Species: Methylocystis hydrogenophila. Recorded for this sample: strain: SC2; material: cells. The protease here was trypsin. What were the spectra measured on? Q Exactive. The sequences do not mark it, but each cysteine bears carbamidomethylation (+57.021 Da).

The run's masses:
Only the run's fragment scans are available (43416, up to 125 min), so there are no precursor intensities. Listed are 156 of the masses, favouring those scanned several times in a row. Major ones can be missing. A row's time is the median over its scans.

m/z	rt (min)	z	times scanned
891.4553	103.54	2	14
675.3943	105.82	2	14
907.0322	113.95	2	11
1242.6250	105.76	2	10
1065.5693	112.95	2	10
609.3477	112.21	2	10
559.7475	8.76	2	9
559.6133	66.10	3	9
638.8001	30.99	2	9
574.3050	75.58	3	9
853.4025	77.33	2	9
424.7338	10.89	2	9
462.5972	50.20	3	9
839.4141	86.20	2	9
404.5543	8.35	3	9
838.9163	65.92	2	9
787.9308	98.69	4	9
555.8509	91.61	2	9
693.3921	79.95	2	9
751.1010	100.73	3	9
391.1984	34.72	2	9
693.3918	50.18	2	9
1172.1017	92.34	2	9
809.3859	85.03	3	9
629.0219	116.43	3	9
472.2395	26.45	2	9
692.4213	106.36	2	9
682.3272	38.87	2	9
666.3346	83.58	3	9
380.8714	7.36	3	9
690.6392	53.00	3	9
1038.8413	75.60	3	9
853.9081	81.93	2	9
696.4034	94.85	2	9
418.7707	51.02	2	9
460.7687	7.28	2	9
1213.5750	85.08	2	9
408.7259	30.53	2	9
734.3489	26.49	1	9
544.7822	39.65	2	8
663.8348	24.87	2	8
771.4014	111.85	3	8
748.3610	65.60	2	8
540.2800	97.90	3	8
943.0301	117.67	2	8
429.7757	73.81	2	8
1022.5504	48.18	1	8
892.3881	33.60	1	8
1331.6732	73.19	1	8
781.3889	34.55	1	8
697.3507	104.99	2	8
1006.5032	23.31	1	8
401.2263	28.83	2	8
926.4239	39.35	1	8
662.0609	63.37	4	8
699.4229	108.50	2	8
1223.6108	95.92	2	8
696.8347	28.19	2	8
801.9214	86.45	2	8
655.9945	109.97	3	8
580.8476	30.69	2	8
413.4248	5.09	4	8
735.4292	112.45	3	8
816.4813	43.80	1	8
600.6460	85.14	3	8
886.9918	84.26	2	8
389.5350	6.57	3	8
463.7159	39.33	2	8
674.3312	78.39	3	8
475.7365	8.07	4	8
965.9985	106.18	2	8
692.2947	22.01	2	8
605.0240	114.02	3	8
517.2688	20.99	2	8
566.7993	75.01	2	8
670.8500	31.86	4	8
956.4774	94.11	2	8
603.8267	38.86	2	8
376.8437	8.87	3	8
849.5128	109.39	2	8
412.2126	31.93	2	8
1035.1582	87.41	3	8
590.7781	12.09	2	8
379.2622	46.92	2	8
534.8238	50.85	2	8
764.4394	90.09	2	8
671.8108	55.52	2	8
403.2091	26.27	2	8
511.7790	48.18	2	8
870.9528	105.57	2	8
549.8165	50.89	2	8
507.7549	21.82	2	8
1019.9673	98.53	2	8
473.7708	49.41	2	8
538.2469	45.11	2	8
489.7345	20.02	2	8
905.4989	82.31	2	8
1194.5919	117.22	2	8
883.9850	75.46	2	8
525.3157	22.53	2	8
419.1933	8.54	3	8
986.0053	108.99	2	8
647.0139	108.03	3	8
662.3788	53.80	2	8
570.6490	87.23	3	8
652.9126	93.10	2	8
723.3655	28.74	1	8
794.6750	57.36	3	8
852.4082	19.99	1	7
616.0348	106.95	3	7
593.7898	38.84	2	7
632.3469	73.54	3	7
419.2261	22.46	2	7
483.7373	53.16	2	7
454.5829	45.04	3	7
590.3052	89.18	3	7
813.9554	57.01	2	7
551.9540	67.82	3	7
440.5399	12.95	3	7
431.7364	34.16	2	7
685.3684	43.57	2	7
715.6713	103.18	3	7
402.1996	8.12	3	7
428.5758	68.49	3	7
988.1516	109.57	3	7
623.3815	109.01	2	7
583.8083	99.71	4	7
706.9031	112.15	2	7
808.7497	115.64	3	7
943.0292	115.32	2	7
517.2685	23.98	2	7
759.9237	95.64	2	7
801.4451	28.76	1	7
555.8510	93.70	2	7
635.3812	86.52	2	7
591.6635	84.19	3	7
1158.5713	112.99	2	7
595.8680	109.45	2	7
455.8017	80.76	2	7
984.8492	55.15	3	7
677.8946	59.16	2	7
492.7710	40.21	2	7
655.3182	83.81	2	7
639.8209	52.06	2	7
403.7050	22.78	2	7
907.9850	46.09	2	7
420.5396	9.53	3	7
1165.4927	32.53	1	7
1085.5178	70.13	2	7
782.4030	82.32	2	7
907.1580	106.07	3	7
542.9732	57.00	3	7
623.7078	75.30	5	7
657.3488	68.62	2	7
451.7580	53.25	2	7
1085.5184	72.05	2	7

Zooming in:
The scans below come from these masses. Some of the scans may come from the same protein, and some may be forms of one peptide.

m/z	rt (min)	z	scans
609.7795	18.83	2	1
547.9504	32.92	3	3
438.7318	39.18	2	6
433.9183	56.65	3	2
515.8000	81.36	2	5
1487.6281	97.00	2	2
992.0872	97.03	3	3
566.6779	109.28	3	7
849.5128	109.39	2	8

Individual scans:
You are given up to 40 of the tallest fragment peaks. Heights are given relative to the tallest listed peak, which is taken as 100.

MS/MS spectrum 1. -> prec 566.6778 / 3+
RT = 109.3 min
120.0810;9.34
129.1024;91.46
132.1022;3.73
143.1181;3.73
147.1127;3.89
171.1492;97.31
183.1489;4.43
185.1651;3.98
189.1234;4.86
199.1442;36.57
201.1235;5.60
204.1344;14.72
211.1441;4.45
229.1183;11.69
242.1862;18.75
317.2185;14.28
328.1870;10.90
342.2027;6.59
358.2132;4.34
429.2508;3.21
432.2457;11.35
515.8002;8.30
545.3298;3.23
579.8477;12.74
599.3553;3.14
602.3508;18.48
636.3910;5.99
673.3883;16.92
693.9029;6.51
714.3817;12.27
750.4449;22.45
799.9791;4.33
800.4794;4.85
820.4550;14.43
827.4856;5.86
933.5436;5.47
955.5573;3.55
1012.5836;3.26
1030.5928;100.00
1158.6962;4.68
Potential peptides:
1) VVLDLKPLFAGIDLGK | 99%
Protein: Metallo-mystery pair system four-Cys motif protein (F7D13_10780, A0ABX6EIG4, Methylocystis rosea)
Fragment annotation: immonium F 120.0810 | y1-H2O 129.1024 | y1 147.1127 | a2 171.1492 | int(PL-CO) 183.1489 | b2 199.1442 | int(LD-CO) 201.1235 | y2 204.1344 | int(PL) 211.1441 | int(LD) 229.1183 | int(LK) 242.1862 | y3 317.2185 | int(VLD) 328.1870 | int(LDL) 342.2027 | int(PLF) 358.2132 | int(PLFA) 429.2508 | y4 432.2457 | y10++ 515.8002 | y5 545.3298 | y11++ 579.8477 | int(PLFAGI) 599.3553 | y6 602.3508 | y12++ 636.3910 | y7 673.3883 | y13++ 693.9029 | y14++ 750.4449 | y15++ 799.9791 | y15++ 13C 800.4794 | y8 820.4550 | y9 933.5436 | y10-H2O 1012.5836 | y10 1030.5928 | y11 1158.6962

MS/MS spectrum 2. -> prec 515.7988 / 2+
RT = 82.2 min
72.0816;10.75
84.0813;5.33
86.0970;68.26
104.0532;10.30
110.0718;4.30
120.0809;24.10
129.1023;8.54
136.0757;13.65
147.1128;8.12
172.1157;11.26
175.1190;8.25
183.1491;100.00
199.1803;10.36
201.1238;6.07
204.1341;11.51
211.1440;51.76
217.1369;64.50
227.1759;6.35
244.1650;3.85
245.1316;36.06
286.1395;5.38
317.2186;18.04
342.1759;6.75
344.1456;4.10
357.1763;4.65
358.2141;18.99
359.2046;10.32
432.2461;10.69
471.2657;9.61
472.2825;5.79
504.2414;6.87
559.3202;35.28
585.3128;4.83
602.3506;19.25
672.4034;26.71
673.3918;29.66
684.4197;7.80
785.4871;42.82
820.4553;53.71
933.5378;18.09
Compared with scan 1, this peptide measures about 667.43 Da lighter. The peaks in common include that scan's y1, y2, y3, y4, y6, y7, y8 and y9.
Potential peptides:
1) PLFAGIDLGK | 99%
Protein: Metallo-mystery pair system four-Cys motif protein (F7D13_10780, A0ABX6EIG4, Methylocystis rosea)
Fragment annotation: immonium K-NH3 84.0813 | immonium L/I 86.0970 | immonium F 120.0809 | y1-H2O 129.1023 | y1 147.1128 | a2 183.1491 | y2 204.1341 | b2 211.1440 | int(GID) 286.1395 | y3 317.2186 | int(AGID) 357.1763 | b3 358.2141 | y4 432.2461 | y6 602.3506 | y7 673.3918 | y8 820.4553 | y9 933.5378

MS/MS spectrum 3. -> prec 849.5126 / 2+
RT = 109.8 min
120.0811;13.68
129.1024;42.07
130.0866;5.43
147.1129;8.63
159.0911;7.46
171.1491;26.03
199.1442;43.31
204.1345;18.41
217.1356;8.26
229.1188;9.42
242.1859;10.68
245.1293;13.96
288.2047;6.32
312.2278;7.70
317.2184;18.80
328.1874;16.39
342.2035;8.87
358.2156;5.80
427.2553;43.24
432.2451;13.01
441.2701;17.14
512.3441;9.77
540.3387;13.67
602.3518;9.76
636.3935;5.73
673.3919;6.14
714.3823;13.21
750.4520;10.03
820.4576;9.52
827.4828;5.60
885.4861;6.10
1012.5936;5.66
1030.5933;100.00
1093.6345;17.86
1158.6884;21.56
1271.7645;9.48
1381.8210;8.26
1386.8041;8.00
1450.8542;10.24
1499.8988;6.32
The same neutral mass as scan 1, in a different charge state. The peaks in common include scan 1's y4, y6, y7, y8, y10, y11, y12++ and y14++.
Potential peptides:
1) VVLDLKPLFAGIDLGK | 99%
Protein: Metallo-mystery pair system four-Cys motif protein (F7D13_10780, A0ABX6EIG4, Methylocystis rosea)
Fragment annotation: immonium F 120.0811 | y1-H2O 129.1024 | y1-NH3 130.0866 | y1 147.1129 | a2 171.1491 | b2 199.1442 | y2 204.1345 | int(LD) 229.1188 | int(LK) 242.1859 | b3 312.2278 | y3 317.2184 | int(VLD) 328.1874 | int(LDL) 342.2035 | int(PLF) 358.2156 | b4 427.2553 | y4 432.2451 | int(VLDL) 441.2701 | a5 512.3441 | b5 540.3387 | y6 602.3518 | y12++ 636.3935 | y7 673.3919 | y14++ 750.4520 | y8 820.4576 | y10 1030.5933 | y11 1158.6884 | y12 1271.7645 | b13 1381.8210 | y13 1386.8041

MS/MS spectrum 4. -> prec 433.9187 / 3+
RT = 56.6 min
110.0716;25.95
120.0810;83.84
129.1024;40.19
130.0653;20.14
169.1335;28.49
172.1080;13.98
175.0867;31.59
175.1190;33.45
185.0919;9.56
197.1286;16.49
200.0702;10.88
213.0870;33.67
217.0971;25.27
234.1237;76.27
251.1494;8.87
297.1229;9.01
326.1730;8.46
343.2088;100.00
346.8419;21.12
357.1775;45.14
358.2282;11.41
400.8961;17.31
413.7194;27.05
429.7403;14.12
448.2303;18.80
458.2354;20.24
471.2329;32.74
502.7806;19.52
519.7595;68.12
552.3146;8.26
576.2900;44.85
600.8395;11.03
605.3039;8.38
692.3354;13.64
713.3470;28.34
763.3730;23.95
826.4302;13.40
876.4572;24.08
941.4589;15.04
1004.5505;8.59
Potential peptides:
1) VPVKLASFDPAR | 99%
Protein: Metallo-mystery pair system four-Cys motif protein (F7D13_10780, A0ABX6EIG4, Methylocystis rosea)
Fragment annotation: immonium F 120.0810 | a2 169.1335 | y3++ 172.1080 | y1 175.1190 | b2 197.1286 | y3 343.2088 | y11+++ 400.8961 | y4 458.2354 | y9++ 502.7806 | y10++ 552.3146 | y11++ 600.8395 | y5 605.3039 | y6 692.3354 | y7 763.3730 | y8 876.4572 | y9 1004.5505

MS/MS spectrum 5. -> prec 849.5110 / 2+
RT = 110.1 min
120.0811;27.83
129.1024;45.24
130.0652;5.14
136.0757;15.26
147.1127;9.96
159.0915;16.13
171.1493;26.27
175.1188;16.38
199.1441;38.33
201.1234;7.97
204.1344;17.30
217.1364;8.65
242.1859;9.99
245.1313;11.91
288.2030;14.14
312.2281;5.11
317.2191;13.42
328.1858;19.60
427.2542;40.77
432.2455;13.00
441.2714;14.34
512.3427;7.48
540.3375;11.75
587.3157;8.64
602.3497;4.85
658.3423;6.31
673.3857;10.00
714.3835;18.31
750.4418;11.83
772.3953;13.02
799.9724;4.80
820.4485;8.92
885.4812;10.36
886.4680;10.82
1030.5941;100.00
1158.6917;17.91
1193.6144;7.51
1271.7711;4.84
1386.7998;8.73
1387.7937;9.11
The same precursor as scan 3 and at about the same time. Recurring here: that scan's y6, y7, y8, y10, y11, y12, y13 and y14++.
Potential peptides:
1) VVLDLKPLFAGIDLGK | 99%
Protein: Metallo-mystery pair system four-Cys motif protein (F7D13_10780, A0ABX6EIG4, Methylocystis rosea)
Fragment annotation: immonium F 120.0811 | y1-H2O 129.1024 | y1 147.1127 | a2 171.1493 | b2 199.1441 | y2 204.1344 | int(LK) 242.1859 | b3 312.2281 | y3 317.2191 | int(VLD) 328.1858 | b4 427.2542 | y4 432.2455 | int(VLDL) 441.2714 | a5 512.3427 | b5 540.3375 | y6 602.3497 | y7 673.3857 | y14++ 750.4418 | y15++ 799.9724 | y8 820.4485 | y10 1030.5941 | y11 1158.6917 | y12 1271.7711 | y13 1386.7998 | y13 13C 1387.7937

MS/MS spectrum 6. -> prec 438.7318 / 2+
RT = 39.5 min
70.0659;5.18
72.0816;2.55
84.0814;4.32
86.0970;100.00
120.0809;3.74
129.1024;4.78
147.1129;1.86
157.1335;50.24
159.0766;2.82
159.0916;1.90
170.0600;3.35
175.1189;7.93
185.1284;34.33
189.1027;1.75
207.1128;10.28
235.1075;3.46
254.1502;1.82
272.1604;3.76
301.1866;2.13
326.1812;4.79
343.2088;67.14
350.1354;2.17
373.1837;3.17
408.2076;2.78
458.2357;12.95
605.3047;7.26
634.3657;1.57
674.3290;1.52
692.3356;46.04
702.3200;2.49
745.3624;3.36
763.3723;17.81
Compared with scan 4, the neutral mass is about 423.29 Da lighter. Recurring here: scan 4's y1, y3, y4, y5, y6 and y7.
Potential peptides:
1) LASFDPAR | 99%
Protein: Metallo-mystery pair system four-Cys motif protein (F7D13_10780, A0ABX6EIG4, Methylocystis rosea)
Fragment annotation: immonium P 70.0659 | immonium L/I 86.0970 | immonium F 120.0809 | a2 157.1335 | int(AS) 159.0766 | y1 175.1189 | b2 185.1284 | int(SF-CO) 207.1128 | int(SF) 235.1075 | b3-H2O 254.1502 | b3 272.1604 | y3-NH3 326.1812 | y3 343.2088 | int(SFD) 350.1354 | y7-H2O++ 373.1837 | y4 458.2357 | y5 605.3047 | y6-H2O 674.3290 | y6 692.3356 | y7-H2O 745.3624 | y7 763.3723

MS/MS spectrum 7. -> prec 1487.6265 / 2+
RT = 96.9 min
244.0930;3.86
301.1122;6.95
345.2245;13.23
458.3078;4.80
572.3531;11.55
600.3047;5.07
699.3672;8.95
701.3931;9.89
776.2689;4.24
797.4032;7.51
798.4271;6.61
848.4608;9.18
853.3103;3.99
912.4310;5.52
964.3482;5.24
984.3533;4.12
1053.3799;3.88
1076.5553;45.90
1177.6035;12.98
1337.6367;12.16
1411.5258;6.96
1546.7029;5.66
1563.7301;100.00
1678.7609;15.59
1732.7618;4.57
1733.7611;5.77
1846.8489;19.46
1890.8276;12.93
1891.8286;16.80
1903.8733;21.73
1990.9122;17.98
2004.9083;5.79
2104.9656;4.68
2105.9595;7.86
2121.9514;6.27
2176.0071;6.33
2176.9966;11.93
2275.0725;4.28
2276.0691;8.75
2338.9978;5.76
Potential peptides:
1) DQGFSTGCMSGPADPECTPMFENLGLR | 99%
Protein: Metallo-mystery pair system four-Cys motif protein (F7D13_10780, A0ABX6EIG4, Methylocystis rosea)
Fragment annotation: b2 244.0930 | b3 301.1122 | y3 345.2245 | y4 458.3078 | y5 572.3531 | y6 701.3931 | y7 848.4608 | b8 853.3103 | b9 984.3533 | b10-H2O 1053.3799 | y9 1076.5553 | y10 1177.6035 | y11 1337.6367 | b14 1411.5258 | y13-NH3 1546.7029 | y13 1563.7301 | y14 1678.7609 | y15-NH3 1732.7618 | y15-NH3 13C 1733.7611 | y16 1846.8489 | y17 1903.8733 | y18 1990.9122 | y19 2121.9514 | y21 2338.9978

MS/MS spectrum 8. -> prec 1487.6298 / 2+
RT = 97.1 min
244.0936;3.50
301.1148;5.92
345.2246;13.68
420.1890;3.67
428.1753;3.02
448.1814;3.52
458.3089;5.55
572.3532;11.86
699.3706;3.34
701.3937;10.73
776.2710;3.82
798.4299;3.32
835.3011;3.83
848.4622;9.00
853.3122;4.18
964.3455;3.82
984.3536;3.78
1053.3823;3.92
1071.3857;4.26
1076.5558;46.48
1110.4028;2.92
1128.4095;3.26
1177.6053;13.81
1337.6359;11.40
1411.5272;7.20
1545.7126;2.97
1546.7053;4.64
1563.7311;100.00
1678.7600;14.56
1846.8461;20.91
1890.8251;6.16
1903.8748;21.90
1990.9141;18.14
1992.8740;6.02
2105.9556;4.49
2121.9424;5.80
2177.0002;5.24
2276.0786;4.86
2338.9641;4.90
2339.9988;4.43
The same precursor as scan 7 and at about the same time. Shared peaks include that scan's y10, y11, y13, y14, y16, y17, y18 and y19.
Potential peptides:
1) DQGFSTGCMSGPADPECTPMFENLGLR | 99%
Protein: Metallo-mystery pair system four-Cys motif protein (F7D13_10780, A0ABX6EIG4, Methylocystis rosea)
Fragment annotation: b2 244.0936 | b3 301.1148 | y3 345.2246 | a4 420.1890 | b4 448.1814 | y4 458.3089 | y5 572.3532 | y6 701.3937 | b8-H2O 835.3011 | y7 848.4622 | b8 853.3122 | b9 984.3536 | b10-H2O 1053.3823 | b10 1071.3857 | y9 1076.5558 | b11-H2O 1110.4028 | b11 1128.4095 | y10 1177.6053 | y11 1337.6359 | b14 1411.5272 | y13-H2O 1545.7126 | y13-NH3 1546.7053 | y13 1563.7311 | y14 1678.7600 | y16 1846.8461 | y17 1903.8748 | y18 1990.9141 | y19 2121.9424

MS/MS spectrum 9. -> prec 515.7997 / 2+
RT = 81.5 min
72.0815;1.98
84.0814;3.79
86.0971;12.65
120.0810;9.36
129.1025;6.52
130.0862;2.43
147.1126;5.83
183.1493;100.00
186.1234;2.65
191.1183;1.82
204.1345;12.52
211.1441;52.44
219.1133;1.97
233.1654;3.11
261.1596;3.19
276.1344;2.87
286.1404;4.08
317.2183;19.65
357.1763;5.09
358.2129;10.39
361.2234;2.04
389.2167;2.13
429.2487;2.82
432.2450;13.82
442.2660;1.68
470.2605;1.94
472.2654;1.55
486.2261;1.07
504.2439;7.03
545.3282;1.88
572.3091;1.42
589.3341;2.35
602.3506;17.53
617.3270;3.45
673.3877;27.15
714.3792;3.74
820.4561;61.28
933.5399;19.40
Same precursor as scan 2. Shared peaks include that scan's y1, y2, y3, y4, y6, y7, y8 and y9.
Potential peptides:
1) PLFAGIDLGK | 99%
Protein: Metallo-mystery pair system four-Cys motif protein (F7D13_10780, A0ABX6EIG4, Methylocystis rosea)
Fragment annotation: immonium K-NH3 84.0814 | immonium L/I 86.0971 | immonium F 120.0810 | y1-H2O 129.1025 | y1-NH3 130.0862 | y1 147.1126 | a2 183.1493 | y2-H2O 186.1234 | int(FA-CO) 191.1183 | y2 204.1345 | b2 211.1441 | int(FA) 219.1133 | int(LF-CO) 233.1654 | int(LF) 261.1596 | int(FAG) 276.1344 | int(GID) 286.1404 | y3 317.2183 | int(AGID) 357.1763 | b3 358.2129 | int(LFAG) 389.2167 | b4 429.2487 | y4 432.2450 | y5 545.3282 | y6 602.3506 | y7 673.3877 | b7 714.3792 | y8 820.4561 | y9 933.5399

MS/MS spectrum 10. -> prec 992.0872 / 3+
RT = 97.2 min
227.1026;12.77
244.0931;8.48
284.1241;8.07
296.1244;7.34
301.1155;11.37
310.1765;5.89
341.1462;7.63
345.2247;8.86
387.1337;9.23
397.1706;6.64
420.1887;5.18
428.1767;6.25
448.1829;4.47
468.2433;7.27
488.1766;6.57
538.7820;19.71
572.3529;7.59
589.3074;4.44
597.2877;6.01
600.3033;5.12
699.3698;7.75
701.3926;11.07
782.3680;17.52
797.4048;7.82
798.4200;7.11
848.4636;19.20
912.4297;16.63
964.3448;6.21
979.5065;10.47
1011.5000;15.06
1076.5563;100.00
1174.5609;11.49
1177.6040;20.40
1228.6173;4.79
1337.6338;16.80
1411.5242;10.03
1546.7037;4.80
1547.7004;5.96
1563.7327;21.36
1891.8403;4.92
Same neutral mass as scan 7, at another charge and at about the same time. The peaks in common include that scan's y3, y5, y6, y7, y9, y10, y11 and y13.
Potential peptides:
1) DQGFSTGCMSGPADPECTPMFENLGLR | 90%
Protein: Metallo-mystery pair system four-Cys motif protein (F7D13_10780, A0ABX6EIG4, Methylocystis rosea)
Fragment annotation: int(PE) 227.1026 | b2 244.0931 | int(PAD) 284.1241 | b3 301.1155 | int(GPAD) 341.1462 | y3 345.2247 | int(PEC) 387.1337 | a4 420.1887 | b4 448.1829 | y9++ 538.7820 | y5 572.3529 | y10++ 589.3074 | y6 701.3926 | y13++ 782.3680 | y7 848.4636 | y8 979.5065 | y9 1076.5563 | y10 1177.6040 | y11 1337.6338 | b14 1411.5242 | y13-NH3 1546.7037 | y13-NH3 13C 1547.7004 | y13 1563.7327
Probably mixed in: GETQALVVATLGTGEDEQYVDSLEGTYK (3+, m/z 991.81): y2 310.1765 | y4 468.2433 | y5 597.2877 | b6 600.3033 | b7 699.3698 | y7 797.4048 | y8 912.4297 | y9 1011.5000 | y10 1174.5609

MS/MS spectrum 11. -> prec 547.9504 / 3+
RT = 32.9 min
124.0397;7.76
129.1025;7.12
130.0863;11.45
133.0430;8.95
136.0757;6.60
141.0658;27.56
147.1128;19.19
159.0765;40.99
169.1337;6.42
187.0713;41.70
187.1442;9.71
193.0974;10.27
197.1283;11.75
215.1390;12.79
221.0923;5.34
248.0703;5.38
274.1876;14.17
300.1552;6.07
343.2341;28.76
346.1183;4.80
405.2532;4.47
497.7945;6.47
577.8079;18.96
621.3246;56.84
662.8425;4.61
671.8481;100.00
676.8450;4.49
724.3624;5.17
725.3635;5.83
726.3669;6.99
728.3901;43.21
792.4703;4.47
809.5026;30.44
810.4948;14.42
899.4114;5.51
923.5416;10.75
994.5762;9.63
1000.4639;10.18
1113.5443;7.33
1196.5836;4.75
Potential peptides:
1) GEITSCANPNRVPVK | 99%
Protein: Metallo-mystery pair system four-Cys motif protein (F7D13_10780, A0ABX6EIG4, Methylocystis rosea)
Fragment annotation: y1-H2O 129.1025 | y1-NH3 130.0863 | immonium C(cam) 133.0430 | y1 147.1128 | a2 159.0765 | int(VP-CO) 169.1337 | b2 187.0713 | int(IT-CO) 187.1442 | int(VP) 197.1283 | int(IT) 215.1390 | int(SC) 248.0703 | b3 300.1552 | y3 343.2341 | int(CAN) 346.1183 | y7++ 405.2532 | y9++ 497.7945 | y10++ 577.8079 | y11++ 621.3246 | y12-H2O++ 662.8425 | y12++ 671.8481 | y13++ 728.3901 | y7-NH3 792.4703 | y7 809.5026 | y8 923.5416 | y9 994.5762

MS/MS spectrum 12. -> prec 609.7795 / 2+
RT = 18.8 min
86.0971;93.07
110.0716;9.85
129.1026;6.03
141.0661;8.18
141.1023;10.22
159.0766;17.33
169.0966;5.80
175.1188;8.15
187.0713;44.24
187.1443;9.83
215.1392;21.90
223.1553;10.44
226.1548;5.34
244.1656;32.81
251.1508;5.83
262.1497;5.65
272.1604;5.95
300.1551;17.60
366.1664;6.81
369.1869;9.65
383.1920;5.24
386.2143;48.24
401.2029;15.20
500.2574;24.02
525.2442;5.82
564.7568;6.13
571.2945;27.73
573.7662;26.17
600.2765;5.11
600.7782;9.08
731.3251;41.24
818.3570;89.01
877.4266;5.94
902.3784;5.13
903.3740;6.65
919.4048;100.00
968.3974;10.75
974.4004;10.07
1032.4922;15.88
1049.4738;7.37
Against scan 11, this peptide measures about 423.28 Da lighter. Recurring here: that scan's b2 and b3. Moved by the same mass, divided by the ion's charge: that scan's y7 to 386.2143 (y3 here), y8 to 500.2574 (y4 here), y9 to 571.2945 (y5 here), y10++ to 366.1664 (y6++ here).
Potential peptides:
1) GEITSCANPNR | 99%
Protein: Metallo-mystery pair system four-Cys motif protein (F7D13_10780, A0ABX6EIG4, Methylocystis rosea)
Fragment annotation: immonium L/I 86.0971 | a2 159.0766 | y1 175.1188 | b2 187.0713 | int(IT-CO) 187.1443 | int(IT) 215.1392 | a3 272.1604 | b3 300.1551 | y6++ 366.1664 | y3-NH3 369.1869 | b4-H2O 383.1920 | y3 386.2143 | b4 401.2029 | y4 500.2574 | y5 571.2945 | precursor-H2O++ 600.7782 | y6 731.3251 | y7 818.3570 | y8-NH3 902.3784 | y8 919.4048 | y9 1032.4922

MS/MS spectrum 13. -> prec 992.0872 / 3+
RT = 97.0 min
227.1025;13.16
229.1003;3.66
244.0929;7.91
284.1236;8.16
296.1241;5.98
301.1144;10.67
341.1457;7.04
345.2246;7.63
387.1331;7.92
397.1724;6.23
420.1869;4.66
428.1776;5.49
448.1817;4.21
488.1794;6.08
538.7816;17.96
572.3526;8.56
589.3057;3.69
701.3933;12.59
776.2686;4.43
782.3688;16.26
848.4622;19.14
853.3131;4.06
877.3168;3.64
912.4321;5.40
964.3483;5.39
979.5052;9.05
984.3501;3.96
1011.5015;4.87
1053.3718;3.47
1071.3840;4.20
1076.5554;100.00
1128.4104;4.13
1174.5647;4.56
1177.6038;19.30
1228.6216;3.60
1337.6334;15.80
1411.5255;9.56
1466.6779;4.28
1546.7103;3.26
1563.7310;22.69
Same precursor as scan 10 and at about the same time. The peaks in common include scan 10's y8, y9, y9++, y10, y10++, y11, y13 and y13++.
Potential peptides:
1) DQGFSTGCMSGPADPECTPMFENLGLR | 99%
Protein: Metallo-mystery pair system four-Cys motif protein (F7D13_10780, A0ABX6EIG4, Methylocystis rosea)
Fragment annotation: int(PE) 227.1025 | int(PM) 229.1003 | b2 244.0929 | int(PAD) 284.1236 | b3 301.1144 | int(GPAD) 341.1457 | y3 345.2246 | int(PEC) 387.1331 | a4 420.1869 | b4 448.1817 | int(PECT) 488.1794 | y9++ 538.7816 | y5 572.3526 | y10++ 589.3057 | y6 701.3933 | y13++ 782.3688 | y7 848.4622 | b8 853.3131 | y8 979.5052 | b9 984.3501 | b10-H2O 1053.3718 | b10 1071.3840 | y9 1076.5554 | b11 1128.4104 | y10 1177.6038 | y11 1337.6334 | b14 1411.5255 | y12 1466.6779 | y13-NH3 1546.7103 | y13 1563.7310

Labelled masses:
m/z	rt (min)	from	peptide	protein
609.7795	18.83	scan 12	GEITSCANPNR	Metallo-mystery pair system four-Cys motif protein (A0ABX6EIG4)
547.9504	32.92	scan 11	GEITSCANPNRVPVK	Metallo-mystery pair system four-Cys motif protein (A0ABX6EIG4)
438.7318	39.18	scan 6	LASFDPAR	Metallo-mystery pair system four-Cys motif protein (A0ABX6EIG4)
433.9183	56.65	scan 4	VPVKLASFDPAR	Metallo-mystery pair system four-Cys motif protein (A0ABX6EIG4)
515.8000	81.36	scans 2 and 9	PLFAGIDLGK	Metallo-mystery pair system four-Cys motif protein (A0ABX6EIG4)
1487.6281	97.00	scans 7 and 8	DQGFSTGCMSGPADPECTPMFENLGLR	Metallo-mystery pair system four-Cys motif protein (A0ABX6EIG4)
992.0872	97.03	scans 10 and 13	DQGFSTGCMSGPADPECTPMFENLGLR	Metallo-mystery pair system four-Cys motif protein (A0ABX6EIG4)
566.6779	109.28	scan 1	VVLDLKPLFAGIDLGK	Metallo-mystery pair system four-Cys motif protein (A0ABX6EIG4)
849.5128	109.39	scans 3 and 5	VVLDLKPLFAGIDLGK	Metallo-mystery pair system four-Cys motif protein (A0ABX6EIG4)

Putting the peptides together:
- Scans 1, 2, 3, 4, 5, 6, 7, 8, 9, 10, 11, 12 and 13: 7 peptides of Metallo-mystery pair system four-Cys motif protein (F7D13_10780, A0ABX6EIG4, Methylocystis rosea). These scans cover residues 256-278 and 281-323 of its 351 residues.